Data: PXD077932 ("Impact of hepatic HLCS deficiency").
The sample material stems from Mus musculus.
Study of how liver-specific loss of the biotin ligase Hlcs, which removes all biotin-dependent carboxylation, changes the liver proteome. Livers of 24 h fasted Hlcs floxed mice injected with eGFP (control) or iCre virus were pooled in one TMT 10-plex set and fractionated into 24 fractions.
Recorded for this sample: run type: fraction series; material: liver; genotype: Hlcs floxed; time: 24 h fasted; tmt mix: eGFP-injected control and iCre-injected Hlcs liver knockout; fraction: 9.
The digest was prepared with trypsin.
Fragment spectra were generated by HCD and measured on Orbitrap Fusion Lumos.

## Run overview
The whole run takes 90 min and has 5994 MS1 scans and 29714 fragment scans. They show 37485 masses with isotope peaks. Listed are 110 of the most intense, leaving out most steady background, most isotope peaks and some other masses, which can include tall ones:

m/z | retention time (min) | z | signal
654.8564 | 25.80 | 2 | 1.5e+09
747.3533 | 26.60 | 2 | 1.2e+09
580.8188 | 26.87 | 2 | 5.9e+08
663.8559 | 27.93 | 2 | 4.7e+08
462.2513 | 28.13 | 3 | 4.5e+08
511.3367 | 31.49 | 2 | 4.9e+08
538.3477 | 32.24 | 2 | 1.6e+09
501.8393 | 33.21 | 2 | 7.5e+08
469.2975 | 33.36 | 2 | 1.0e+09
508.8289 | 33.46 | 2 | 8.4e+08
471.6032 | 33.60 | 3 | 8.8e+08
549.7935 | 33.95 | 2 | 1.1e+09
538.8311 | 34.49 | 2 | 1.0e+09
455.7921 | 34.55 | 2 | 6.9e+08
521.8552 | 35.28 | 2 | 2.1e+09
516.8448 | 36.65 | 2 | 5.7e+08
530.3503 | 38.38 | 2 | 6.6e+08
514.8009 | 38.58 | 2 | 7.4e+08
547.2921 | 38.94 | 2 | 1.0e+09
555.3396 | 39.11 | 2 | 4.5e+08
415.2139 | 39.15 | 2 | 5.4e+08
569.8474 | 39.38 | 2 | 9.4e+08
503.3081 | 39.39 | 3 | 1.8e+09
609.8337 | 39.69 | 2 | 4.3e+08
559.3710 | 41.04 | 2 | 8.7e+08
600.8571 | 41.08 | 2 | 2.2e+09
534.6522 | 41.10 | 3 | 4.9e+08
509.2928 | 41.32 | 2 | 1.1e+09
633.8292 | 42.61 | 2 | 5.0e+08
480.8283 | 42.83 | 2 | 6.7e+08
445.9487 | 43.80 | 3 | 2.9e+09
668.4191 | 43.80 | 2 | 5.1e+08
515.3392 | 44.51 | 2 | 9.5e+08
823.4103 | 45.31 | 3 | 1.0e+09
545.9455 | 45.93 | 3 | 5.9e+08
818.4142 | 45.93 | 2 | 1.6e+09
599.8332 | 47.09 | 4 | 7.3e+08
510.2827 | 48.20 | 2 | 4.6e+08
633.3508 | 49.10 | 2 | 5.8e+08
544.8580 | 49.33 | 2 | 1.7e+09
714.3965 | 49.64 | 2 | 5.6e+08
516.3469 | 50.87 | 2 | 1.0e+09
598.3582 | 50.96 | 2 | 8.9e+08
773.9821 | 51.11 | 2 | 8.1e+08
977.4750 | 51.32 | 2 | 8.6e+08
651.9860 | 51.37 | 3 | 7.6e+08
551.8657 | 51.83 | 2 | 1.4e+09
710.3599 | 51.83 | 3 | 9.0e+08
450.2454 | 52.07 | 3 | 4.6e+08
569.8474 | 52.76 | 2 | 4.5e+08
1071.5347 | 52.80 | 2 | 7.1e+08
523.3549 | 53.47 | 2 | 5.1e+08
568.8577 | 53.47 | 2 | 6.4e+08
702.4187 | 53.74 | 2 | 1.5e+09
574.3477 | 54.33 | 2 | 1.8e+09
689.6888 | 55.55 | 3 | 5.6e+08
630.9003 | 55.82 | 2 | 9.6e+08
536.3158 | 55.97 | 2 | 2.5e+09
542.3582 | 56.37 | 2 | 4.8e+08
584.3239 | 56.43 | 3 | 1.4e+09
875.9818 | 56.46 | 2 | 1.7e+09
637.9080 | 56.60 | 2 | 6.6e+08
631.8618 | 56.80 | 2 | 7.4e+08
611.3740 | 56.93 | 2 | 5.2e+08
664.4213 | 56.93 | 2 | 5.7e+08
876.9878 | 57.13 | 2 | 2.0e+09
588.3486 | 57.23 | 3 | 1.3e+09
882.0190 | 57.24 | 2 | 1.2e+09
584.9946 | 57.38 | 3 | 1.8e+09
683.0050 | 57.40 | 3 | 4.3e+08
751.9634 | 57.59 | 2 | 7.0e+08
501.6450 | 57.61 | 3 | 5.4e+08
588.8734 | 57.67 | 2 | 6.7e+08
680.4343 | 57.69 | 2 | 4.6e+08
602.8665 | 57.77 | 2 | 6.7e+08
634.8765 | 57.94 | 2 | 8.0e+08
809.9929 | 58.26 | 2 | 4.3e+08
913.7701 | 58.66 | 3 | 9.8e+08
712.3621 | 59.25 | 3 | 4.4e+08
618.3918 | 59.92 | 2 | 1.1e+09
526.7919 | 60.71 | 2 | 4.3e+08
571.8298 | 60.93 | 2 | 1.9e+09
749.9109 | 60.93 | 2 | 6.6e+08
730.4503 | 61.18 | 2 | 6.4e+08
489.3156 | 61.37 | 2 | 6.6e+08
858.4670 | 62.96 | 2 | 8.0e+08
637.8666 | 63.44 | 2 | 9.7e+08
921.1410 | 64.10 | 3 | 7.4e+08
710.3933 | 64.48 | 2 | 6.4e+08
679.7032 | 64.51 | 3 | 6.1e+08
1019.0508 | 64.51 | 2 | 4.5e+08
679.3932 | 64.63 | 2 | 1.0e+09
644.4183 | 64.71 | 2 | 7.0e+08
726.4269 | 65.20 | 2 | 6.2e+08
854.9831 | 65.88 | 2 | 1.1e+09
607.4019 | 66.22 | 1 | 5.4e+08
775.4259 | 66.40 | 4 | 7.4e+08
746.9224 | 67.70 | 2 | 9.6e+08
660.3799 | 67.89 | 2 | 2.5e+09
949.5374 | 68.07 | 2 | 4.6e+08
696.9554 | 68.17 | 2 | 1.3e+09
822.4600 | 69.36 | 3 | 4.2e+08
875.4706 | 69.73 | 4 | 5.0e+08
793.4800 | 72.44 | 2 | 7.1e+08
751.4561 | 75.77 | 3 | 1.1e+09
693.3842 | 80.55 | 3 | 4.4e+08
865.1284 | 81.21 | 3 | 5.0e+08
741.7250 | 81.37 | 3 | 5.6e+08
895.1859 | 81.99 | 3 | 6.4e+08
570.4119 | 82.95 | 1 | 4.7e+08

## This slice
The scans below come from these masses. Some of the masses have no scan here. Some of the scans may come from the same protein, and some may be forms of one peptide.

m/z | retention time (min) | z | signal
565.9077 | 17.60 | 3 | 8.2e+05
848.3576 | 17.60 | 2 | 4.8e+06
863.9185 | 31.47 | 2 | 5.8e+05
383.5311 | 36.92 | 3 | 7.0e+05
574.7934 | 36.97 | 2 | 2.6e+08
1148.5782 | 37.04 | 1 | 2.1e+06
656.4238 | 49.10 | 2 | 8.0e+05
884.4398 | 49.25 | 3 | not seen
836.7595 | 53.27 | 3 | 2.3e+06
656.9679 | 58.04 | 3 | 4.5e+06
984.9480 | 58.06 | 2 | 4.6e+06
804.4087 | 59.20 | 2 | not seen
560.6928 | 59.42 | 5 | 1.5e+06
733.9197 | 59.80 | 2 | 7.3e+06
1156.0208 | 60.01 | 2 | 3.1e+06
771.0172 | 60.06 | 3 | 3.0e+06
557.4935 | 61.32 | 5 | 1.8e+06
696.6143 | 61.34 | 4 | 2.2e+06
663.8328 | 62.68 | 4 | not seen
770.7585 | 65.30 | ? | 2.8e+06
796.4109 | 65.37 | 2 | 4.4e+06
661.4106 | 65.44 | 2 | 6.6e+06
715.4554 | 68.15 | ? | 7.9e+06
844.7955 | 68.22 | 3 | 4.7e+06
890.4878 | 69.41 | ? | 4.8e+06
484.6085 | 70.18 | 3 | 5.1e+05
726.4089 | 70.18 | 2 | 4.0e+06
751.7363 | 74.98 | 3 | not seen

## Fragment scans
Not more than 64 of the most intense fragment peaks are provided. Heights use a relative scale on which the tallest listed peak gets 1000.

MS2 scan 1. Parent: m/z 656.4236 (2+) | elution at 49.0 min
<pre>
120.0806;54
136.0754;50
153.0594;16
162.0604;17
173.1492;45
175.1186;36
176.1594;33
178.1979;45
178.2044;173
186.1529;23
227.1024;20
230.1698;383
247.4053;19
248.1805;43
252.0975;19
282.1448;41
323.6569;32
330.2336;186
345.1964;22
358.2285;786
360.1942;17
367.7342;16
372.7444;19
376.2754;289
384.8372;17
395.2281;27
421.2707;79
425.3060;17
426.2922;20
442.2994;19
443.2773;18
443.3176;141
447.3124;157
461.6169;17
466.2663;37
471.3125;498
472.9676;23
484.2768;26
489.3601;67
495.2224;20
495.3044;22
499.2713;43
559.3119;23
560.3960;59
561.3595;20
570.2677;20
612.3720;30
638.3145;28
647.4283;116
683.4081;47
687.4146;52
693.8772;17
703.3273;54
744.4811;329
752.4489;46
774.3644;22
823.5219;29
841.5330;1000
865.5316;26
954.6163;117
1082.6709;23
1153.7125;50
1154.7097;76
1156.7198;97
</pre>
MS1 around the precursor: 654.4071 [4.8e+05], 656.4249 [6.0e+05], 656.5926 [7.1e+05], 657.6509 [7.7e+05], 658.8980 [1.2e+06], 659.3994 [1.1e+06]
Interpretation: (tmt)-QLPPSIAK(tmt)
ID confidence: 99%
Annotation: 376.2754 = y1; 447.3124 = y2; 560.3960 = y3; 647.4283 = y4; 744.4811 = y5; 372.7444 = y5 2+; 841.5330 = y6; 421.2707 = y6 2+; 954.6163 = y7; 358.2285 = b1; 471.3125 = b2; 752.4489 = b5; 865.5316 = b6; 823.5219 = y6-H2O; 330.2336 = a1; 443.3176 = a2; 282.1448 = internal PPS; 395.2281 = internal LPPS; 466.2663 = internal PPSIA; 230.1698 = cleaved tag

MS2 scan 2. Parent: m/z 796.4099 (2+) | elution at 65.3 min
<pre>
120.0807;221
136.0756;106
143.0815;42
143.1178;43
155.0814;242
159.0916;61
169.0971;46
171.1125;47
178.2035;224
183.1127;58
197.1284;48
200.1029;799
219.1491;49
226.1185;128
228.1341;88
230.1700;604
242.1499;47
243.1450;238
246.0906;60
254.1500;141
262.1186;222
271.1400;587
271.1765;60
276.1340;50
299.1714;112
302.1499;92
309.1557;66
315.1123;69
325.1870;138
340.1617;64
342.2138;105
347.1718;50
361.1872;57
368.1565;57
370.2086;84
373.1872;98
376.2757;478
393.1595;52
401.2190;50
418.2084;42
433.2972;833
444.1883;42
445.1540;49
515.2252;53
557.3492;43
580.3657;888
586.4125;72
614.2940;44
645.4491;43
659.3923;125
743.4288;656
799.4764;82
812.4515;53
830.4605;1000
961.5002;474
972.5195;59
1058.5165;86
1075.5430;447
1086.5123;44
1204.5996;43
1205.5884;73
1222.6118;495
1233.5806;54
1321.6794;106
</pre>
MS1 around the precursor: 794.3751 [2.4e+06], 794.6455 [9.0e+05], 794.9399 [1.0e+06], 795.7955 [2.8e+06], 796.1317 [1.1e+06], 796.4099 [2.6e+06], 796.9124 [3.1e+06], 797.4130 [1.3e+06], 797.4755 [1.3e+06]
Interpretation: GAAAVFNMSYFGK(tmt)
ID confidence: 99%
Annotation: 376.2757 = y1; 433.2972 = y2; 580.3657 = y3; 743.4288 = y4; 830.4605 = y5; 961.5002 = y6; 1075.5430 = y7; 1222.6118 = y8; 1321.6794 = y9; 200.1029 = b3; 271.1400 = b4; 370.2086 = b5; 812.4515 = y5-H2O; 1058.5165 = y7-NH3; 1204.5996 = y8-H2O; 1205.5884 = y8-NH3; 614.2940 = b7-NH3; 243.1450 = a4; 342.2138 = a5; 143.0815 = internal AA; 143.1178 = internal AV-CO; 171.1125 = internal AV; 242.1499 = internal AAV; 246.0906 = internal NM; 262.1186 = internal FN; 361.1872 = internal VFN; 393.1595 = internal FNM; 120.0807 = imm(F); 136.0756 = imm(Y); 230.1700 = cleaved tag

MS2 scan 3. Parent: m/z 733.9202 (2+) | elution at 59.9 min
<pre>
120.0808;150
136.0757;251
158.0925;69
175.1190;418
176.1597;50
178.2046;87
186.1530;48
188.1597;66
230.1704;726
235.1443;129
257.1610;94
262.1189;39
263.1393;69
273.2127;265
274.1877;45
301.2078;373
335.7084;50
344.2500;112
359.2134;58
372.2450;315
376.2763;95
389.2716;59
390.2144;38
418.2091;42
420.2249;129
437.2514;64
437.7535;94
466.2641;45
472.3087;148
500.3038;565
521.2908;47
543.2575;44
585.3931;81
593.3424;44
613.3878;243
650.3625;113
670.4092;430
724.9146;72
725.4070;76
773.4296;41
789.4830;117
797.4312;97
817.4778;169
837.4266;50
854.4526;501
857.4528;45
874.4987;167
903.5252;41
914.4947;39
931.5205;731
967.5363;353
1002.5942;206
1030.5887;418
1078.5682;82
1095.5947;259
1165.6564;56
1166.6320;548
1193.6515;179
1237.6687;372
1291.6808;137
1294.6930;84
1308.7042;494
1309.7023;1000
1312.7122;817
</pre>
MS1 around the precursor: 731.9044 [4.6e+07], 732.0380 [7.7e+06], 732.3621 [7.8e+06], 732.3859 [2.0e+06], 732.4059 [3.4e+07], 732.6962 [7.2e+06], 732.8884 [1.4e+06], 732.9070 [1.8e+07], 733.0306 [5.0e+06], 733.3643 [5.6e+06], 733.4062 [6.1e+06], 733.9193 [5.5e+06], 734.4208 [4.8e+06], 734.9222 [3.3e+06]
Interpretation: (tmt)-AAQLGFGGVYVR
ID confidence: 99%
Annotation: 175.1190 = y1; 274.1877 = y2; 437.2514 = y3; 593.3424 = y5; 650.3625 = y6; 797.4312 = y7; 854.4526 = y8; 967.5363 = y9; 1095.5947 = y10; 1166.6320 = y11; 301.2078 = b1; 372.2450 = b2; 500.3038 = b3; 613.3878 = b4; 670.4092 = b5; 817.4778 = b6; 874.4987 = b7; 931.5205 = b8; 1030.5887 = b9; 1193.6515 = b10; 158.0925 = y1-NH3; 257.1610 = y2-NH3; 420.2249 = y3-NH3; 837.4266 = y8-NH3; 1078.5682 = y10-NH3; 914.4947 = b8-NH3; 273.2127 = a1; 344.2500 = a2; 472.3087 = a3; 585.3931 = a4; 789.4830 = a6; 903.5252 = a8; 1002.5942 = a9; 1165.6564 = a10; 724.9146 = p-H2O 2+; 725.4070 = p-NH3 2+; 235.1443 = internal VY-CO; 262.1189 = internal GFG; 263.1393 = internal VY; 120.0808 = imm(F); 136.0757 = imm(Y); 230.1704 = cleaved tag

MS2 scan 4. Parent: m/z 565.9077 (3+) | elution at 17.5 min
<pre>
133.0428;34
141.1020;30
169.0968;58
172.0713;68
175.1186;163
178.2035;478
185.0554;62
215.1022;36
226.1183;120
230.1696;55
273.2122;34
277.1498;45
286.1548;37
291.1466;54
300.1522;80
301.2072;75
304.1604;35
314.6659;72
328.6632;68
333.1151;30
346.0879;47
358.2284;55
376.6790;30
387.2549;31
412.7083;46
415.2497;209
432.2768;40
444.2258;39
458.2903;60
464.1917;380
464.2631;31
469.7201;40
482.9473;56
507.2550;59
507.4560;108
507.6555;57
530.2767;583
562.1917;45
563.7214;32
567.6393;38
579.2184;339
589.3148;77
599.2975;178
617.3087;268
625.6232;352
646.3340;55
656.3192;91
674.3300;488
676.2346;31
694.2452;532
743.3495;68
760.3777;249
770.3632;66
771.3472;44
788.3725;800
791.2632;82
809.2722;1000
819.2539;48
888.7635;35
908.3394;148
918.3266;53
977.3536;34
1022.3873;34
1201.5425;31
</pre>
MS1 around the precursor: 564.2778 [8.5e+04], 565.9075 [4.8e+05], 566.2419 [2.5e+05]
Interpretation: (tmt)-AGGDSGNVDDDC(cam)ER
ID confidence: 99%
Annotation: 175.1186 = y1; 304.1604 = y2; 464.1917 = y3; 579.2184 = y4; 694.2452 = y5; 809.2722 = y6; 908.3394 = y7; 1022.3873 = y8; 301.2072 = b1; 358.2284 = b2; 415.2497 = b3; 530.2767 = b4; 617.3087 = b5; 674.3300 = b6; 788.3725 = b7; 562.1917 = y4-NH3; 676.2346 = y5-H2O; 791.2632 = y6-H2O; 599.2975 = b5-H2O; 656.3192 = b6-H2O; 770.3632 = b7-H2O; 771.3472 = b7-NH3; 273.2122 = a1; 387.2549 = a3; 589.3148 = a5; 646.3340 = a6; 760.3777 = a7; 172.0713 = internal GN; 215.1022 = internal VD; 346.0879 = internal DDD; 133.0428 = imm(C(cam)); 230.1696 = cleaved tag

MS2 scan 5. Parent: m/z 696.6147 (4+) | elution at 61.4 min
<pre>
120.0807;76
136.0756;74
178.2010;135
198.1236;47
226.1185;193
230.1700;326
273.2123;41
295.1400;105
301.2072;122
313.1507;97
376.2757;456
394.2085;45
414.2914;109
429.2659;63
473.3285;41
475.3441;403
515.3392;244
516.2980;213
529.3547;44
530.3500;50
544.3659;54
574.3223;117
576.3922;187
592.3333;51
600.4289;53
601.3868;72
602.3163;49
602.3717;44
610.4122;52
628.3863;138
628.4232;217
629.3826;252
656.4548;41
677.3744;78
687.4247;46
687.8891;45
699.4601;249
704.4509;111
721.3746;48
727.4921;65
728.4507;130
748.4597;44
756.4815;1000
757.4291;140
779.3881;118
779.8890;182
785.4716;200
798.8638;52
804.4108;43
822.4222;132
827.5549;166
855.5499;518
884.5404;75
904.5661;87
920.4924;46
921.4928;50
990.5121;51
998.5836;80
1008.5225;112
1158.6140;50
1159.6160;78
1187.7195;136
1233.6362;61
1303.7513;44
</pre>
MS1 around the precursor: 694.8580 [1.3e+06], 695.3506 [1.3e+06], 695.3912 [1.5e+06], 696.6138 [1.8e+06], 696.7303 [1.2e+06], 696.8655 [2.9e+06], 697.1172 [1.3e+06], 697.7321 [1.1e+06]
Interpretation: (tmt)-LLGDEYTFDFPPHHHMIQK(tmt)
ID confidence: 90%
Annotation: 376.2757 = y1; 748.4597 = y4; 677.3744 = y9 2+; 628.3863 = b4; 757.4291 = b5; 920.4924 = b6; 120.0807 = imm(F); 136.0756 = imm(Y); 230.1700 = cleaved tag; 921.4928 = b6 isotope

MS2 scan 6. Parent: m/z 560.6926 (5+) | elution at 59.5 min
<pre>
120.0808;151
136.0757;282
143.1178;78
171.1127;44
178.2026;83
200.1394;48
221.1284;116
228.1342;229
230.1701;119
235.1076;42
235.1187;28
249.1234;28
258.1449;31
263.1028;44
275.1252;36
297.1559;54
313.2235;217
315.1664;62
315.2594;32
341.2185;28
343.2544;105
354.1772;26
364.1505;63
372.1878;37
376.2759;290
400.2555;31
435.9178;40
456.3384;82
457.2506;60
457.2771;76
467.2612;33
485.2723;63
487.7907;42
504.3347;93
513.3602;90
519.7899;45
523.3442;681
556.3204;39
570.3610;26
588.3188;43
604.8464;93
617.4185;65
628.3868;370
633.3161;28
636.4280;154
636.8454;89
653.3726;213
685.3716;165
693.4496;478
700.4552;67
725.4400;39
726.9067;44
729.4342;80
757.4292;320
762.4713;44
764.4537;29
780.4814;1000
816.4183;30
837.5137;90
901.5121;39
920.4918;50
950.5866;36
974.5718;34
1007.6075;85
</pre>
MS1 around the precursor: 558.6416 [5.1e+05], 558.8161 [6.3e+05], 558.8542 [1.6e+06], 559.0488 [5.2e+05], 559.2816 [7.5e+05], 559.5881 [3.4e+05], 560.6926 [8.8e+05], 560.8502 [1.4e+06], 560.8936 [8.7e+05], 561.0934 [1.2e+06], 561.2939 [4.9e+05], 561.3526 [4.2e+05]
Against scan 5, the neutral mass is about 16.00 Da heavier. Recurring here: scan 5's b4, b5, b6 and y1. Moved by the same mass, divided by the ion's charge: that scan's y4 to 764.4537, y9 2+ to 685.3716.
Interpretation: (tmt)-LLGDEYTFDFPPHHHM(ox)IQK(tmt)
ID confidence: 99%
Annotation: 376.2759 = y1; 504.3347 = y2; 617.4185 = y3; 764.4537 = y4; 901.5121 = y5; 519.7899 = y6 2+; 588.3188 = y7 2+; 636.8454 = y8 2+; 685.3716 = y9 2+; 457.2506 = y9 3+; 816.4183 = y11 2+; 343.2544 = b1; 456.3384 = b2; 513.3602 = b3; 628.3868 = b4; 757.4292 = b5; 920.4918 = b6; 700.4552 = y4-CH4SO; 837.5137 = y5-CH4SO; 974.5718 = y6-CH4SO; 487.7907 = y6-CH4SO 2+; 556.3204 = y7-CH4SO 2+; 604.8464 = y8-CH4SO 2+; 653.3726 = y9-CH4SO 2+; 315.2594 = a1; 729.4342 = a5; 364.1505 = internal TFD; 120.0808 = imm(F); 136.0757 = imm(Y); 230.1701 = cleaved tag

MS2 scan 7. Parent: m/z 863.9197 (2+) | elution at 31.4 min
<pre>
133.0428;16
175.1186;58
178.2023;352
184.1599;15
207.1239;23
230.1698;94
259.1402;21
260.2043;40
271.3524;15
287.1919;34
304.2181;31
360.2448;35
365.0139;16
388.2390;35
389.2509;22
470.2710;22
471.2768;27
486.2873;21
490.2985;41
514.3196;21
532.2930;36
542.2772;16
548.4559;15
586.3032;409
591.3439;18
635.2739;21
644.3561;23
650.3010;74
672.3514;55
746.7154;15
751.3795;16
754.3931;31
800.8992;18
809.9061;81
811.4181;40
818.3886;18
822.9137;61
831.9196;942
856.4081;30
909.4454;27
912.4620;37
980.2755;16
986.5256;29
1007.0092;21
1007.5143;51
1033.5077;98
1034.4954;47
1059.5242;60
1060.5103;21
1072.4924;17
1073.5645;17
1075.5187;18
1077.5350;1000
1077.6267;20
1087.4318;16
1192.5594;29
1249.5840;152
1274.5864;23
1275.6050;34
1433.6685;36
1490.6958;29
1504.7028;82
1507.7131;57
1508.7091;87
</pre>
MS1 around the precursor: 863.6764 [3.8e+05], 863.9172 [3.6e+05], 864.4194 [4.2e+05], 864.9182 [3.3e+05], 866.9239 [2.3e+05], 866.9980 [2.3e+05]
Interpretation: (tmt)-GTM(ox)DPAGTC(cam)TTLTR
ID confidence: 99%
Annotation: 175.1186 = y1; 389.2509 = y3; 490.2985 = y4; 591.3439 = y5; 751.3795 = y6; 909.4454 = y8; 1077.5350 = y10; 1192.5594 = y11; 287.1919 = b1; 388.2390 = b2; 650.3010 = b4; 818.3886 = b6; 259.1402 = y2-NH3; 1059.5242 = y10-H2O; 1060.5103 = y10-NH3; 1275.6050 = y12-CH4SO; 471.2768 = b3-CH4SO; 586.3032 = b4-CH4SO; 754.3931 = b6-CH4SO; 811.4181 = b7-CH4SO; 912.4620 = b8-CH4SO; 1072.4924 = b9-CH4SO; 1274.5864 = b11-CH4SO; 1433.6685 = b12-H2O; 360.2448 = a2; 831.9196 = p-CH4SO 2+; 133.0428 = imm(C(cam)); 230.1698 = cleaved tag

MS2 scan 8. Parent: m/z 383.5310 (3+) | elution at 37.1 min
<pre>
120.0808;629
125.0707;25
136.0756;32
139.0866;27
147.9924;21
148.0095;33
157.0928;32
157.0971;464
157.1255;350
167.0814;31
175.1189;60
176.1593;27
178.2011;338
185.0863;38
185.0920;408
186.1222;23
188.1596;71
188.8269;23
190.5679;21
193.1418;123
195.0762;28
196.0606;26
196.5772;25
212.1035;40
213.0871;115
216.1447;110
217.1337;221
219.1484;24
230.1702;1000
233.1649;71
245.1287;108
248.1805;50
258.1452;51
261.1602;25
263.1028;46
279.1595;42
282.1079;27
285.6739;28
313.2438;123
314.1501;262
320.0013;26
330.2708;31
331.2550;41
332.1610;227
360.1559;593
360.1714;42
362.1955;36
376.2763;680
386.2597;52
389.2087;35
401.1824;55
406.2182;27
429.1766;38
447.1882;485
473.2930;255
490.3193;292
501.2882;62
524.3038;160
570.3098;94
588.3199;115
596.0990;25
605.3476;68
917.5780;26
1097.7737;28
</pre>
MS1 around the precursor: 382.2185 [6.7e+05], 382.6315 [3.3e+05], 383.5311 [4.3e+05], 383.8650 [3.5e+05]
Interpretation: SPFDPDNK(tmt)
ID confidence: 99%
Annotation: 376.2763 = y1; 490.3193 = y2; 605.3476 = y3; 185.0920 = b2; 332.1610 = b3; 447.1882 = b4; 473.2930 = y2-NH3; 588.3199 = y3-NH3; 167.0814 = b2-H2O; 314.1501 = b3-H2O; 429.1766 = b4-H2O; 157.0971 = a2; 213.0871 = internal DP; 217.1337 = internal PF-CO; 245.1287 = internal PF; 263.1028 = internal FD; 360.1559 = internal PFD; 120.0808 = imm(F); 230.1702 = cleaved tag

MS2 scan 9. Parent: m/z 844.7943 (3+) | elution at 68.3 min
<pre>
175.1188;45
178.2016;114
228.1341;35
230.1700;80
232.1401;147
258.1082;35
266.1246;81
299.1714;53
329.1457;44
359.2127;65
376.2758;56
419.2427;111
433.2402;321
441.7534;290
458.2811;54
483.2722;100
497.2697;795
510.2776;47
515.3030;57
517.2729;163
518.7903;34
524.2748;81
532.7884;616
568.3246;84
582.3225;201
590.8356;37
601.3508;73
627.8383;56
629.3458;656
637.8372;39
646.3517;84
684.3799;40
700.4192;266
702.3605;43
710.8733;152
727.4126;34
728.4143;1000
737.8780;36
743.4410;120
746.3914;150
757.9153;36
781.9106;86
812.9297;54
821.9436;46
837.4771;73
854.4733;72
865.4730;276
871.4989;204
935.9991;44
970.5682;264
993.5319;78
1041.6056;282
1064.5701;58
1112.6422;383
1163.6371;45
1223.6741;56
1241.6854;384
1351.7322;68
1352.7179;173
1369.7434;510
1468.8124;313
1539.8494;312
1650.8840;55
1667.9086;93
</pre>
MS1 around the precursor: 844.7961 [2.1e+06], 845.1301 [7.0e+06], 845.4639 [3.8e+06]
Interpretation: (tmt)-EVGNVHQAVQEAAVQLLGVEGR
ID confidence: 99%
Annotation: 175.1188 = y1; 232.1401 = y2; 517.2729 = y5; 743.4410 = y7; 871.4989 = y8; 970.5682 = y9; 1041.6056 = y10; 1112.6422 = y11; 1241.6854 = y12; 1369.7434 = y13; 1468.8124 = y14; 1539.8494 = y15; 1667.9086 = y16; 359.2127 = b1; 458.2811 = b2; 515.3030 = b3; 629.3458 = b4; 728.4143 = b5; 865.4730 = b6; 433.2402 = b6 2+; 993.5319 = b7; 497.2697 = b7 2+; 1064.5701 = b8; 532.7884 = b8 2+; 1163.6371 = b9; 582.3225 = b9 2+; 646.3517 = b10 2+; 710.8733 = b11 2+; 746.3914 = b12 2+; 781.9106 = b13 2+; 854.4733 = y8-NH3; 1223.6741 = y12-H2O; 1351.7322 = y13-H2O; 1352.7179 = y13-NH3; 1650.8840 = y16-NH3; 524.2748 = b8-NH3 2+; 637.8372 = b10-NH3 2+; 702.3605 = b11-NH3 2+; 737.8780 = b12-NH3 2+; 601.3508 = a4; 700.4192 = a5; 837.4771 = a6; 228.1341 = internal VQ; 258.1082 = internal QE; 266.1246 = internal HQ; 299.1714 = internal QAV; 329.1457 = internal QEA; 230.1700 = cleaved tag

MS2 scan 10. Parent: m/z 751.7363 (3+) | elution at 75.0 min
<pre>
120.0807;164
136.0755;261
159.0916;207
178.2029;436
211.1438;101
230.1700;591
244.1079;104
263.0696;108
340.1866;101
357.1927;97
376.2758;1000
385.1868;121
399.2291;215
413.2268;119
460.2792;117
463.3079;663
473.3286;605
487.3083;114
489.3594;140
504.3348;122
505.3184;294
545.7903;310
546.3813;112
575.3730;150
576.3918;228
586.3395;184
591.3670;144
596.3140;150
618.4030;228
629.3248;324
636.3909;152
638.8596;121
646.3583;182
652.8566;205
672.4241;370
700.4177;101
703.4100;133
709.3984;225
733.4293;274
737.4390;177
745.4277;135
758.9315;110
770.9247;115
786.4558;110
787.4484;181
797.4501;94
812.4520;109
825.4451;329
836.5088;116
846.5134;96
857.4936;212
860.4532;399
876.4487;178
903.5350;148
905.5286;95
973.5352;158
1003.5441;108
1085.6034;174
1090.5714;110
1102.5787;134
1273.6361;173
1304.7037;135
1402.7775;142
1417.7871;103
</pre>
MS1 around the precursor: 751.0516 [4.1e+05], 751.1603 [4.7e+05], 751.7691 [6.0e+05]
Interpretation: (tmt)-MVWVDLEM(ox)TGLDIEK(tmt)
ID confidence: 99%
Annotation: 376.2758 = y1; 505.3184 = y2; 618.4030 = y3; 733.4293 = y4; 846.5134 = y5; 903.5350 = y6; 460.2792 = b2; 646.3583 = b3; 745.4277 = b4; 860.4532 = b5; 973.5352 = b6; 1102.5787 = b7; 487.3083 = y2-H2O; 159.0916 = imm(W); 230.1700 = cleaved tag
Probable second peptide in the scan: (tmt)-LGADVTAVEFLGHVGGIGIDM(ox)EISK(tmt) (4+), giving 463.3079 = y2; 576.3918 = y3; 586.3395 = b4; 786.4558 = b6; 857.4936 = b7; 1085.6034 = b9; 1402.7775 = b12

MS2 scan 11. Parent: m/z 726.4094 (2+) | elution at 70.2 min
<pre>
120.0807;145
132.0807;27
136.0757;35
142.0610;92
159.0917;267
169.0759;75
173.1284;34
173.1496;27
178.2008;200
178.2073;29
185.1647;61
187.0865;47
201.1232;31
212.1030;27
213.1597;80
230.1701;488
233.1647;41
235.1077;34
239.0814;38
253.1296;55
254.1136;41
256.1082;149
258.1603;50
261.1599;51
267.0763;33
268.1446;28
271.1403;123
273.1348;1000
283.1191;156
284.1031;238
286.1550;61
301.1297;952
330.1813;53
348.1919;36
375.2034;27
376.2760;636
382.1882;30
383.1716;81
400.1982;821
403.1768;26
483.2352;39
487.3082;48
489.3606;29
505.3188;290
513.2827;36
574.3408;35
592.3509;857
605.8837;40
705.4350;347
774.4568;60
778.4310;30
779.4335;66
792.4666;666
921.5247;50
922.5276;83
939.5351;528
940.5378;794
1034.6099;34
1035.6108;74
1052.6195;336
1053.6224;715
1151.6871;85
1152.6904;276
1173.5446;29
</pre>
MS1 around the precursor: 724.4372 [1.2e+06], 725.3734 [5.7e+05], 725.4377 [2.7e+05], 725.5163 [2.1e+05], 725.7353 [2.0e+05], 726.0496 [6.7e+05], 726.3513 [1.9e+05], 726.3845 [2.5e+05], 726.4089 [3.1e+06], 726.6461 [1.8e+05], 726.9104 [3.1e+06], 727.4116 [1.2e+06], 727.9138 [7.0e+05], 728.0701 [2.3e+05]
Interpretation: NWVLFSLSEK(tmt)
ID confidence: 99%
Annotation: 376.2760 = y1; 505.3188 = y2; 592.3509 = y3; 705.4350 = y4; 792.4666 = y5; 939.5351 = y6; 1052.6195 = y7; 1151.6871 = y8; 301.1297 = b2; 400.1982 = b3; 513.2827 = b4; 487.3082 = y2-H2O; 574.3408 = y3-H2O; 774.4568 = y5-H2O; 921.5247 = y6-H2O; 1034.6099 = y7-H2O; 283.1191 = b2-H2O; 284.1031 = b2-NH3; 382.1882 = b3-H2O; 383.1716 = b3-NH3; 273.1348 = a2; 173.1284 = internal SL-CO; 185.1647 = internal VL-CO; 201.1232 = internal SL; 213.1597 = internal VL; 233.1647 = internal LF-CO; 235.1077 = internal FS; 258.1603 = internal WV-CO; 261.1599 = internal LF; 286.1550 = internal WV; 330.1813 = internal LFS-H2O; 348.1919 = internal LFS; 120.0807 = imm(F); 159.0917 = imm(W); 230.1701 = cleaved tag

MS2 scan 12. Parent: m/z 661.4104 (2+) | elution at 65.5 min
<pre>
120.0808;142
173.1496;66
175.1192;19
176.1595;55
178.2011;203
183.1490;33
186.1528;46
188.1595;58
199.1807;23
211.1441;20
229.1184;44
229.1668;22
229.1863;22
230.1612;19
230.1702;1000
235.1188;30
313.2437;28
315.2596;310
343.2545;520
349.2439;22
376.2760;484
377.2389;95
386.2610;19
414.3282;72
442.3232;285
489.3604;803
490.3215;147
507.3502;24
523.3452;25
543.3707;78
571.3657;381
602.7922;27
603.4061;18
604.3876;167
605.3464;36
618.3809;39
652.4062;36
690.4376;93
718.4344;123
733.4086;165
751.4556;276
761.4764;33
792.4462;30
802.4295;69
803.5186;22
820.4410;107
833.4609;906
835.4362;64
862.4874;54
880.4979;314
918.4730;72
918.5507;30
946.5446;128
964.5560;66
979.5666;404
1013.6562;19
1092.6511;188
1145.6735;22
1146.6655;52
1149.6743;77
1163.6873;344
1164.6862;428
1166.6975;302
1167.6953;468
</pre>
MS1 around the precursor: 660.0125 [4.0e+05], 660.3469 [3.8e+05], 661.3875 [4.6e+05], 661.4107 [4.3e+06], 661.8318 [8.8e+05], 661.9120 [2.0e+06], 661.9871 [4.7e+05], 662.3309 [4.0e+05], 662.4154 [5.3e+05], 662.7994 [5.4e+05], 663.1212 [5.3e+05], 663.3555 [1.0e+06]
Interpretation: (tmt)-LVEFDLK(tmt)
ID confidence: 99%
Annotation: 376.2760 = y1; 489.3604 = y2; 604.3876 = y3; 751.4556 = y4; 880.4979 = y5; 979.5666 = y6; 343.2545 = b1; 442.3232 = b2; 571.3657 = b3; 718.4344 = b4; 833.4609 = b5; 946.5446 = b6; 862.4874 = y5-H2O; 315.2596 = a1; 414.3282 = a2; 543.3707 = a3; 690.4376 = a4; 918.5507 = a6; 652.4062 = p-H2O 2+; 229.1184 = internal VE; 120.0808 = imm(F); 230.1702 = cleaved tag

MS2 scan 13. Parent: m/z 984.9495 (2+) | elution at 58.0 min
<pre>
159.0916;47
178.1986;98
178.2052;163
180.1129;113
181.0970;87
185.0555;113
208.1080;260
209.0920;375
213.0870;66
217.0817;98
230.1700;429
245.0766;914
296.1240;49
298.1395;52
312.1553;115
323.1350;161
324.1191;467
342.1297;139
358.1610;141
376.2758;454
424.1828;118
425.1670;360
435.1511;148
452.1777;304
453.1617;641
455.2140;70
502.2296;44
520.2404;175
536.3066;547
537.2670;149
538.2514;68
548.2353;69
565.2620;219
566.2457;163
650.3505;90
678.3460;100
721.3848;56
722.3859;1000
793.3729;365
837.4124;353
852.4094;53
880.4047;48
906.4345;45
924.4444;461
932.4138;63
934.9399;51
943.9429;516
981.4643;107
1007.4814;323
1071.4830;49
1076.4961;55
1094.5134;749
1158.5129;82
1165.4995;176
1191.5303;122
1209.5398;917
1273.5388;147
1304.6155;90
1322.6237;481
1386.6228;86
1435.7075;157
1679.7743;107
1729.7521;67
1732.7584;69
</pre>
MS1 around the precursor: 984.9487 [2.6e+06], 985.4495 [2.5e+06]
Interpretation: QPDELLDSM(ox)SDWC(cam)K(tmt)
ID confidence: 99%
Annotation: 376.2758 = y1; 536.3066 = y2; 722.3859 = y3; 837.4124 = y4; 924.4444 = y5; 1071.4830 = y6; 1158.5129 = y7; 1273.5388 = y8; 1386.6228 = y9; 906.4345 = y5-H2O; 1007.4814 = y6-CH4SO; 1094.5134 = y7-CH4SO; 1209.5398 = y8-CH4SO; 1322.6237 = y9-CH4SO; 1435.7075 = y10-CH4SO; 1679.7743 = y12-CH4SO; 208.1080 = b2-H2O; 209.0920 = b2-NH3; 323.1350 = b3-H2O; 324.1191 = b3-NH3; 452.1777 = b4-H2O; 453.1617 = b4-NH3; 565.2620 = b5-H2O; 566.2457 = b5-NH3; 678.3460 = b6-H2O; 793.3729 = b7-H2O; 880.4047 = b8-H2O; 213.0870 = internal PD; 217.0817 = internal DE-CO; 245.0766 = internal DE; 342.1297 = internal PDE; 358.1610 = internal DEL; 455.2140 = internal PDEL; 159.0916 = imm(W); 230.1700 = cleaved tag

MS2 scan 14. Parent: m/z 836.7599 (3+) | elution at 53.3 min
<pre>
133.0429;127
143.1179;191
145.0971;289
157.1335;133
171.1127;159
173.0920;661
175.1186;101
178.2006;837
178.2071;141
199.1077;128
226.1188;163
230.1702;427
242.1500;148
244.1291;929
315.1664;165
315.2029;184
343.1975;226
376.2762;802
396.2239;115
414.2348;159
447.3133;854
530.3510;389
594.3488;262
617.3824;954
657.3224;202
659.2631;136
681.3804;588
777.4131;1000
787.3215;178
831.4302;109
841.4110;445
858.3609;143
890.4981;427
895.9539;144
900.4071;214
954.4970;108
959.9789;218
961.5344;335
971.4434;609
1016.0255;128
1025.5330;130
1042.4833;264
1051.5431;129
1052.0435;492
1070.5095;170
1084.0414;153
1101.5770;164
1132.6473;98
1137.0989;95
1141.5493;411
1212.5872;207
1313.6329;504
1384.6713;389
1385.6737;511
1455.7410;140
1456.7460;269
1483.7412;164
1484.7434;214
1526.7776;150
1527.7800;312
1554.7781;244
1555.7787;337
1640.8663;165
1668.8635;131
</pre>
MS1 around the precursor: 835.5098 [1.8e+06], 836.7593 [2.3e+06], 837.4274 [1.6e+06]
Interpretation: TAAVALQEEREDAVALC(cam)SM(ox)AK(tmt)
ID confidence: 99%
Annotation: 376.2762 = y1; 447.3133 = y2; 594.3488 = y3; 681.3804 = y4; 841.4110 = y5; 954.4970 = y6; 1025.5330 = y7; 173.0920 = b2; 244.1291 = b3; 343.1975 = b4; 414.2348 = b5; 1313.6329 = b12; 657.3224 = b12 2+; 1384.6713 = b13; 1483.7412 = b14; 1554.7781 = b15; 530.3510 = y3-CH4SO; 617.3824 = y4-CH4SO; 777.4131 = y5-CH4SO; 890.4981 = y6-CH4SO; 961.5344 = y7-CH4SO; 226.1188 = b3-H2O; 396.2239 = b5-H2O; 145.0971 = a2; 315.2029 = a4; 1455.7410 = a14; 1526.7776 = a15; 242.1500 = internal AAV; 133.0429 = imm(C(cam)); 230.1702 = cleaved tag; 1385.6737 = b13 isotope; 1484.7434 = b14 isotope; 1555.7787 = b15 isotope

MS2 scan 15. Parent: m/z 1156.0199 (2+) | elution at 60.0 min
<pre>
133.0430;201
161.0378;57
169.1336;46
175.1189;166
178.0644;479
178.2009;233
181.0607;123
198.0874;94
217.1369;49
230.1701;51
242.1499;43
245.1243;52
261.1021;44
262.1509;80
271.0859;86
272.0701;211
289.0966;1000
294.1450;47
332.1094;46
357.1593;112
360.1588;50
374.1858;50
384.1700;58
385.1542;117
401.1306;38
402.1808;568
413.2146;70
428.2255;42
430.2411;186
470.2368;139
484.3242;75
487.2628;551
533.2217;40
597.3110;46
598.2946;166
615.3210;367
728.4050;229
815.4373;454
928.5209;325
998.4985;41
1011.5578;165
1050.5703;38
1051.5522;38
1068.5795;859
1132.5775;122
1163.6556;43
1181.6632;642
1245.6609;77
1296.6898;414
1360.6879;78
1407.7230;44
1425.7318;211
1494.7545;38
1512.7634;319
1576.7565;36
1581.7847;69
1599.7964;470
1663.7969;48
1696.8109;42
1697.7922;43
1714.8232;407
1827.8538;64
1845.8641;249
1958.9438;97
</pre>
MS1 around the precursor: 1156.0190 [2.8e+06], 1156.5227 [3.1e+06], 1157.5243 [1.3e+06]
Interpretation: C(cam)QLMDSSEDLGM(ox)LSIQGPASR
ID confidence: 99%
Annotation: 175.1189 = y1; 262.1509 = y2; 430.2411 = y4; 487.2628 = y5; 615.3210 = y6; 728.4050 = y7; 815.4373 = y8; 928.5209 = y9; 1132.5775 = y11; 1245.6609 = y12; 1360.6879 = y13; 1576.7565 = y15; 1663.7969 = y16; 289.0966 = b2; 402.1808 = b3; 533.2217 = b4; 245.1243 = y2-NH3; 413.2146 = y4-NH3; 470.2368 = y5-NH3; 597.3110 = y6-H2O; 598.2946 = y6-NH3; 1011.5578 = y10-CH4SO; 1068.5795 = y11-CH4SO; 1181.6632 = y12-CH4SO; 1296.6898 = y13-CH4SO; 1425.7318 = y14-CH4SO; 1512.7634 = y15-CH4SO; 1599.7964 = y16-CH4SO; 1714.8232 = y17-CH4SO; 1845.8641 = y18-CH4SO; 1958.9438 = y19-CH4SO; 271.0859 = b2-H2O; 272.0701 = b2-NH3; 384.1700 = b3-H2O; 385.1542 = b3-NH3; 133.0430 = a1; 261.1021 = a2; 374.1858 = a3; 242.1499 = internal QL; 332.1094 = internal SED; 360.1588 = internal LMD

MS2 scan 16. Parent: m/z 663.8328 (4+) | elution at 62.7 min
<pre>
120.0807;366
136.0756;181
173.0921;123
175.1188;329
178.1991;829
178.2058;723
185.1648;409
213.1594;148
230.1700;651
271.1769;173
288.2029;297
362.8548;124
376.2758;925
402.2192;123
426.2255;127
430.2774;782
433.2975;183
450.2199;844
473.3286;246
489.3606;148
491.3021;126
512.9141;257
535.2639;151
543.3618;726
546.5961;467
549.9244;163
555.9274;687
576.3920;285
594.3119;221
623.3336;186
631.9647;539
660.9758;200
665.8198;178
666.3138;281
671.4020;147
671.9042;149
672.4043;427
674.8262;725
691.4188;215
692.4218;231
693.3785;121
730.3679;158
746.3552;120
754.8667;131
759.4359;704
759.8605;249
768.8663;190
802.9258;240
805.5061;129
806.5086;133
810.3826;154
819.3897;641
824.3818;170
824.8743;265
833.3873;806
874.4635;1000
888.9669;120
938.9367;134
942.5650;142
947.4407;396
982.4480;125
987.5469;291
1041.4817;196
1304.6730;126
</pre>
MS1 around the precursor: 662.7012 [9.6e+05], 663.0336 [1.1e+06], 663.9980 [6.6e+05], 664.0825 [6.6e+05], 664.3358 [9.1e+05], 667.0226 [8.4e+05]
Interpretation: (tmt)-GDRGDRAEFDTSEIDSEIAALR
ID confidence: 99%
Annotation: 175.1188 = y1; 288.2029 = y2; 430.2774 = y4; 543.3618 = y5; 672.4043 = y6; 759.4359 = y7; 874.4635 = y8; 987.5469 = y9; 1304.6730 = y12; 402.2192 = b2; 730.3679 = b5; 362.8548 = b8 3+; 674.8262 = b10 2+; 450.2199 = b10 3+; 768.8663 = b12 2+; 512.9141 = b12 3+; 833.3873 = b13 2+; 555.9274 = b13 3+; 947.4407 = b15 2+; 631.9647 = b15 3+; 660.9758 = b16 3+; 271.1769 = y2-NH3; 535.2639 = b8-NH3 2+; 665.8198 = b10-H2O 2+; 666.3138 = b10-NH3 2+; 759.8605 = b12-H2O 2+; 824.3818 = b13-H2O 2+; 824.8743 = b13-NH3 2+; 938.9367 = b15-NH3 2+; 982.4480 = b16-NH3 2+; 120.0807 = imm(F); 230.1700 = cleaved tag

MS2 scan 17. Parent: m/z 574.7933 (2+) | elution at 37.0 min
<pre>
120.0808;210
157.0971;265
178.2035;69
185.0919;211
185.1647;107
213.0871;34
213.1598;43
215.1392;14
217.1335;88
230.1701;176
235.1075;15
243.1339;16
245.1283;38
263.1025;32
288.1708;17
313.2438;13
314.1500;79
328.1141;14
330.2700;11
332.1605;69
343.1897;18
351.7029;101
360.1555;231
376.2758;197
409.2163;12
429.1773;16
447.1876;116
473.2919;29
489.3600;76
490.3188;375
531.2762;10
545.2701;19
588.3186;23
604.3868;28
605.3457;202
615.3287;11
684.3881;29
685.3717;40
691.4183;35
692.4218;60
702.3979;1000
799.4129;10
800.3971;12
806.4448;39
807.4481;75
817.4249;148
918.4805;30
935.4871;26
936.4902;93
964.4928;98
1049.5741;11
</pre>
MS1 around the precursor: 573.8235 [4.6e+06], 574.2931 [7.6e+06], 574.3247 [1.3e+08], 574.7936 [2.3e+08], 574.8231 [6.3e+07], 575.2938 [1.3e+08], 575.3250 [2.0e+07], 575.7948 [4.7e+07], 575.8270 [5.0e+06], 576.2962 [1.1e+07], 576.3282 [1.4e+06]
The same neutral mass as scan 8, at another charge and at about the same time. Recurring here: scan 8's b2, b3, b4, y1, y2 and y3.
Interpretation: SPFDPDNK(tmt)
ID confidence: 99%
Annotation: 376.2758 = y1; 490.3188 = y2; 605.3457 = y3; 702.3979 = y4; 351.7029 = y4 2+; 817.4249 = y5; 409.2163 = y5 2+; 964.4928 = y6; 531.2762 = y7 2+; 185.0919 = b2; 332.1605 = b3; 447.1876 = b4; 473.2919 = y2-NH3; 588.3186 = y3-NH3; 684.3881 = y4-H2O; 685.3717 = y4-NH3; 343.1897 = y4-NH3 2+; 799.4129 = y5-H2O; 800.3971 = y5-NH3; 314.1500 = b3-H2O; 429.1773 = b4-H2O; 157.0971 = a2; 213.0871 = internal DP; 217.1335 = internal PF-CO; 235.1075 = internal FD-CO; 245.1283 = internal PF; 263.1025 = internal FD; 328.1141 = internal DPD; 360.1555 = internal PFD; 120.0808 = imm(F); 230.1701 = cleaved tag

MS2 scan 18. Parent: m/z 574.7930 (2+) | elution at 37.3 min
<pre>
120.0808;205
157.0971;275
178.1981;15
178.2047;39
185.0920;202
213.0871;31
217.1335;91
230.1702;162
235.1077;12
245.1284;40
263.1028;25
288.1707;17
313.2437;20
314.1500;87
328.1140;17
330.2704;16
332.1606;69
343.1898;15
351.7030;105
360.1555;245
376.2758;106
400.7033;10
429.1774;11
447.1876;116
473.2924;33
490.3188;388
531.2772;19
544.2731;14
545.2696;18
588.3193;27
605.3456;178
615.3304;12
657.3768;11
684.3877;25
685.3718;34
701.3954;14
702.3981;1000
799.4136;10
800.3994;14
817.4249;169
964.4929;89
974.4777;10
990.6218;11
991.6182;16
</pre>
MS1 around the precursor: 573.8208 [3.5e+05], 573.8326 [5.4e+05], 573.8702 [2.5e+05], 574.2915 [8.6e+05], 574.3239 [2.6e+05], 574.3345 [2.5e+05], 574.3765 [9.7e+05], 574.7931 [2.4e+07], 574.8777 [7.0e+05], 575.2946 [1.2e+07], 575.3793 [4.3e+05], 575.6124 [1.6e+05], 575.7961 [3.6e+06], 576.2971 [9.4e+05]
The same neutral mass as scan 8, at another charge and at about the same time. Recurring here: that scan's b2, b3, b4, y1, y2 and y3.
Interpretation: SPFDPDNK(tmt)
ID confidence: 99%
Annotation: 376.2758 = y1; 490.3188 = y2; 605.3456 = y3; 702.3981 = y4; 351.7030 = y4 2+; 817.4249 = y5; 964.4929 = y6; 531.2772 = y7 2+; 185.0920 = b2; 332.1606 = b3; 447.1876 = b4; 473.2924 = y2-NH3; 588.3193 = y3-NH3; 684.3877 = y4-H2O; 685.3718 = y4-NH3; 343.1898 = y4-NH3 2+; 799.4136 = y5-H2O; 800.3994 = y5-NH3; 400.7033 = y5-NH3 2+; 314.1500 = b3-H2O; 429.1774 = b4-H2O; 157.0971 = a2; 213.0871 = internal DP; 217.1335 = internal PF-CO; 235.1077 = internal FD-CO; 245.1284 = internal PF; 263.1028 = internal FD; 328.1140 = internal DPD; 360.1555 = internal PFD; 120.0808 = imm(F); 230.1702 = cleaved tag

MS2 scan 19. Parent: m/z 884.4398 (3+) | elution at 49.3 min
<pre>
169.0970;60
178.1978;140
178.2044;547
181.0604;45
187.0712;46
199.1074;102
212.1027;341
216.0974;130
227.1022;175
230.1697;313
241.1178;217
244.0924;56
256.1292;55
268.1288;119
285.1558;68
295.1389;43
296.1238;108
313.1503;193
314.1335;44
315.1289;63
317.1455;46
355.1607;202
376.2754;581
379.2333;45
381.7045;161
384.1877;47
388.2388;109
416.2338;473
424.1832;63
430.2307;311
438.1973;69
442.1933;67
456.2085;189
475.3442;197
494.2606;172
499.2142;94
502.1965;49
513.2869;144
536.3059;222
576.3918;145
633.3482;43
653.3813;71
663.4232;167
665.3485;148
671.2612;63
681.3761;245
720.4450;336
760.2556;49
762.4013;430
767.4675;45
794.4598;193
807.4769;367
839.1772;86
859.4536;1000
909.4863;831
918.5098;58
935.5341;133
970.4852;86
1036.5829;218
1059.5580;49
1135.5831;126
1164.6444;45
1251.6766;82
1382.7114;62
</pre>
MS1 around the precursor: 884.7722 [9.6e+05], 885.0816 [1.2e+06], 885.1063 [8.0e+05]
Interpretation: (tmt)-GEPPALDPESQGGEAQPPEC(cam)K(tmt)
ID confidence: 99%
Annotation: 376.2754 = y1; 536.3059 = y2; 665.3485 = y3; 762.4013 = y4; 381.7045 = y4 2+; 859.4536 = y5; 430.2307 = y5 2+; 494.2606 = y6 2+; 416.2338 = b2; 513.2869 = b3; 681.3761 = b5; 794.4598 = b6; 909.4863 = b7; 1135.5831 = b9; 970.4852 = y6-NH3; 388.2388 = a2; 653.3813 = a5; 169.0970 = internal PA; 187.0712 = internal GE; 199.1074 = internal EP-CO; 216.0974 = internal SQ; 227.1022 = internal EP; 244.0924 = internal GGE; 296.1238 = internal PES-H2O; 314.1335 = internal PES; 315.1289 = internal GGEA; 379.2333 = internal PPAL; 442.1933 = internal PESQ; 499.2142 = internal PESQG; 230.1697 = cleaved tag

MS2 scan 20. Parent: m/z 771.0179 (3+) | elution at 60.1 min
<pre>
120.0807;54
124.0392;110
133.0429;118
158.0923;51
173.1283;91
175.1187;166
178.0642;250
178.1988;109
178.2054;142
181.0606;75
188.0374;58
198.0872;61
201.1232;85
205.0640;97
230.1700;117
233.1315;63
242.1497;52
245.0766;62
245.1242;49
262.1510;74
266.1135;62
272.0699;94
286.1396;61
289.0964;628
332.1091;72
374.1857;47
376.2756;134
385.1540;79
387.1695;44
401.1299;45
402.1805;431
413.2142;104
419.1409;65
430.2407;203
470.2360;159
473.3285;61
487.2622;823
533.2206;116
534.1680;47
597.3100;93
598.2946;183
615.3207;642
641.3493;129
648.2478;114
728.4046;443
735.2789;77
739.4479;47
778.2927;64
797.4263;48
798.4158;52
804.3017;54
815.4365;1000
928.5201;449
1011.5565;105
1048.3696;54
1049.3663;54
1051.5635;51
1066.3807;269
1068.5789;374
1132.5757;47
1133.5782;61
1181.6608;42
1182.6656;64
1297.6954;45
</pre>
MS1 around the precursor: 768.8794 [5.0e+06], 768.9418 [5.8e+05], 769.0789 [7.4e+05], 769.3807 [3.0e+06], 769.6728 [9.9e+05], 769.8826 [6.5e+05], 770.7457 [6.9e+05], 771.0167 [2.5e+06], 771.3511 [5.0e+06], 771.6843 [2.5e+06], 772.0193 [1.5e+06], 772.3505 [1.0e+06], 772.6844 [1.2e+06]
The same neutral mass as scan 15, in a different charge state and at about the same time. Shared peaks include that scan's y2, y4, y5, y6, y7, y8, y9 and y11.
Interpretation: C(cam)QLMDSSEDLGM(ox)LSIQGPASR
ID confidence: 99%
Annotation: 175.1187 = y1; 262.1510 = y2; 430.2407 = y4; 487.2622 = y5; 615.3207 = y6; 728.4046 = y7; 815.4365 = y8; 928.5201 = y9; 1132.5757 = y11; 289.0964 = b2; 402.1805 = b3; 533.2206 = b4; 648.2478 = b5; 735.2789 = b6; 1066.3807 = b9; 158.0923 = y1-NH3; 245.1242 = y2-NH3; 413.2142 = y4-NH3; 470.2360 = y5-NH3; 597.3100 = y6-H2O; 598.2946 = y6-NH3; 797.4263 = y8-H2O; 798.4158 = y8-NH3; 1011.5565 = y10-CH4SO; 1068.5789 = y11-CH4SO; 1181.6608 = y12-CH4SO; 272.0699 = b2-NH3; 385.1540 = b3-NH3; 804.3017 = b7-H2O; 1048.3696 = b9-H2O; 133.0429 = a1; 374.1857 = a3; 173.1283 = internal LS-CO; 201.1232 = internal LS; 205.0640 = internal GM(ox); 242.1497 = internal QL; 245.0766 = internal ED; 286.1396 = internal DLG; 332.1091 = internal SED; 419.1409 = internal DSSE; 1049.3663 = b9-H2O isotope; 1133.5782 = y11 isotope

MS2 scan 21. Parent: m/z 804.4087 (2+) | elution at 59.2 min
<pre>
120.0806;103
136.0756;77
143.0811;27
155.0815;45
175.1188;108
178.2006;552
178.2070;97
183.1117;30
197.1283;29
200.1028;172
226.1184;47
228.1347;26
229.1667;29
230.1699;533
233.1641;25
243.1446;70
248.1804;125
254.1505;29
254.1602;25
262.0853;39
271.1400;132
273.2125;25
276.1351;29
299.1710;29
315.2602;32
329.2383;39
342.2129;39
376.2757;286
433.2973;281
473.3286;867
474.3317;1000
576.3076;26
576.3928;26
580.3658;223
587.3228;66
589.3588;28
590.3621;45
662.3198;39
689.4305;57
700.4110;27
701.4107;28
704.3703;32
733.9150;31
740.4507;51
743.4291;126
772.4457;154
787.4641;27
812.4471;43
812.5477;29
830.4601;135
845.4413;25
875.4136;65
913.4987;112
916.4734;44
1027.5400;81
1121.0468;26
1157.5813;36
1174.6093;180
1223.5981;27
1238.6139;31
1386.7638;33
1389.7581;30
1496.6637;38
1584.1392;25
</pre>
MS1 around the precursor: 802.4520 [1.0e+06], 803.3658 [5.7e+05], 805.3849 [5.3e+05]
Compared with scan 2, the neutral mass is about 16.00 Da heavier. Recurring here: scan 2's b3, b4, y1, y2, y3, y4 and y5. Moved by the same mass: scan 2's y8 to 1238.6139.
Interpretation: GAAAVFNM(ox)SYFGK(tmt)
ID confidence: 99%
Annotation: 376.2757 = y1; 433.2973 = y2; 580.3658 = y3; 743.4291 = y4; 830.4601 = y5; 1238.6139 = y8; 200.1028 = b3; 271.1400 = b4; 812.4471 = y5-H2O; 913.4987 = y6-CH4SO; 1027.5400 = y7-CH4SO; 1174.6093 = y8-CH4SO; 243.1446 = a4; 120.0806 = imm(F); 136.0756 = imm(Y); 230.1699 = cleaved tag

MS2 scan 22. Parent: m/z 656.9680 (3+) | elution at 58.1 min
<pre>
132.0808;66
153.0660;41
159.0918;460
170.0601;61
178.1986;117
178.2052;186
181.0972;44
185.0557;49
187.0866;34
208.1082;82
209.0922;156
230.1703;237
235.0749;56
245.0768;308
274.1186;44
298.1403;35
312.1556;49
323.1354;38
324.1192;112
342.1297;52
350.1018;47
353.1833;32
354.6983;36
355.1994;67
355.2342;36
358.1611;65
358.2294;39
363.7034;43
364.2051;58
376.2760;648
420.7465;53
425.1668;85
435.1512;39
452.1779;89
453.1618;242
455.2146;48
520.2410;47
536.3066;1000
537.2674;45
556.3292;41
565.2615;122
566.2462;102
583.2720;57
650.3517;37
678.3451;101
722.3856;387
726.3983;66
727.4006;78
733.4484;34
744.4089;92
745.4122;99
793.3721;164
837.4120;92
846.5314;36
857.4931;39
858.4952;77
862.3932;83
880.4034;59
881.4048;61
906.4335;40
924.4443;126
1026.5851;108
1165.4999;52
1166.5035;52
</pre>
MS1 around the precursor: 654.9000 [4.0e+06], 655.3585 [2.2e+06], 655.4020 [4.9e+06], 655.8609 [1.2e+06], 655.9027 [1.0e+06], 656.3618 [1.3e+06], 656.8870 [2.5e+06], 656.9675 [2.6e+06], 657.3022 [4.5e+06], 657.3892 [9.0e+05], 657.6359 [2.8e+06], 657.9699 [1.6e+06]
The same neutral mass as scan 13, in a different charge state and at about the same time. Shared peaks include scan 13's y1, y2, y3, y4 and y5.
Interpretation: QPDELLDSM(ox)SDWC(cam)K(tmt)
ID confidence: 90%
Annotation: 376.2760 = y1; 536.3066 = y2; 722.3856 = y3; 837.4120 = y4; 924.4443 = y5; 583.2720 = b5; 353.1833 = y3-NH3 2+; 906.4335 = y5-H2O; 208.1082 = b2-H2O; 209.0922 = b2-NH3; 323.1354 = b3-H2O; 324.1192 = b3-NH3; 452.1779 = b4-H2O; 453.1618 = b4-NH3; 565.2615 = b5-H2O; 566.2462 = b5-NH3; 678.3451 = b6-H2O; 793.3721 = b7-H2O; 880.4034 = b8-H2O; 235.0749 = internal SM(ox); 245.0768 = internal DE; 342.1297 = internal PDE; 350.1018 = internal DSM(ox); 358.1611 = internal DEL; 455.2146 = internal PDEL; 159.0918 = imm(W); 230.1703 = cleaved tag; 881.4048 = b8-H2O isotope

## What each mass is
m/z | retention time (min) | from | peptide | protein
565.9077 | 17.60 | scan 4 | (tmt)-AGGDSGNVDDDC(cam)ER | Usp47
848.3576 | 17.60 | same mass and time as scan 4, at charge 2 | (tmt)-AGGDSGNVDDDC(cam)ER | Usp47
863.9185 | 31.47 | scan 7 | (tmt)-GTM(ox)DPAGTC(cam)TTLTR | Sardh
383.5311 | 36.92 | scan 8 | SPFDPDNK(tmt) | Sardh
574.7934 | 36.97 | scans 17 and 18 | SPFDPDNK(tmt) | Sardh
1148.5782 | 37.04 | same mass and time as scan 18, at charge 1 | SPFDPDNK(tmt) | Sardh
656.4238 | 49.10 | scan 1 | (tmt)-QLPPSIAK(tmt) | Coq6
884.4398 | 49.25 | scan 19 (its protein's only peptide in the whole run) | (tmt)-GEPPALDPESQGGEAQPPEC(cam)K(tmt) | Fkbp15 (rests on one peptide)
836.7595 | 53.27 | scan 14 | TAAVALQEEREDAVALC(cam)SM(ox)AK(tmt) | Acad8
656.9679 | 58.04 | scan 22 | QPDELLDSM(ox)SDWC(cam)K(tmt) | Rexo2
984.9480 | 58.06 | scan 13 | QPDELLDSM(ox)SDWC(cam)K(tmt) | Rexo2
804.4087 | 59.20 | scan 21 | GAAAVFNM(ox)SYFGK(tmt) | Sardh
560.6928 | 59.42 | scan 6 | (tmt)-LLGDEYTFDFPPHHHM(ox)IQK(tmt) | Sardh
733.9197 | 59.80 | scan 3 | (tmt)-AAQLGFGGVYVR | Acad8
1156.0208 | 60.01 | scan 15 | C(cam)QLMDSSEDLGM(ox)LSIQGPASR | Sardh
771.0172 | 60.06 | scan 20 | C(cam)QLMDSSEDLGM(ox)LSIQGPASR | Sardh
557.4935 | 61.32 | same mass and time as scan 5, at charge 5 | (tmt)-LLGDEYTFDFPPHHHMIQK(tmt) | Sardh
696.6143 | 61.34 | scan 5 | (tmt)-LLGDEYTFDFPPHHHMIQK(tmt) | Sardh
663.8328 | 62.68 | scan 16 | (tmt)-GDRGDRAEFDTSEIDSEIAALR | Mbl2
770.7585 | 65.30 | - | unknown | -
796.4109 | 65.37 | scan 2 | GAAAVFNMSYFGK(tmt) | Sardh
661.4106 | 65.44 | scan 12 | (tmt)-LVEFDLK(tmt) | Fars2
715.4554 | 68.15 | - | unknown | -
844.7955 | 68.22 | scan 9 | (tmt)-EVGNVHQAVQEAAVQLLGVEGR | Fars2
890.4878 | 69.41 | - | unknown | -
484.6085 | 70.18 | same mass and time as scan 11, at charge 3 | NWVLFSLSEK(tmt) | Mbl2
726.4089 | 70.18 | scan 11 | NWVLFSLSEK(tmt) | Mbl2
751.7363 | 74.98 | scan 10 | (tmt)-MVWVDLEM(ox)TGLDIEK(tmt) | Rexo2

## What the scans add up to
- Scans 2, 5, 6, 7, 8, 15, 17, 18, 20 and 21: 5 peptides of Sarcosine dehydrogenase, mitochondrial (Sardh, Q99LB7). These scans cover residues 210-223, 542-560, 567-579, 672-692 and 906-913 of its 919 residues.
- Scans 3 and 14: 2 peptides of Isobutyryl-CoA dehydrogenase, mitochondrial (Acad8, Q9D7B6). These scans cover residues 79-90 and 333-353 of its 413 residues.
- Scans 9 and 12: 2 peptides of Phenylalanine--tRNA ligase, mitochondrial (Fars2, Q99M01). These scans cover residues 238-244 and 429-450 of its 451 residues.
- Scans 10, 13 and 22: 2 peptides of Oligoribonuclease, mitochondrial (Rexo2, Q9D8S4). These scans cover residues 43-57 and 85-98 of its 237 residues.
- Scans 11 and 16: 2 peptides of Mannose-binding protein C (Mbl2, P41317). These scans cover residues 91-112 and 120-129 of its 244 residues.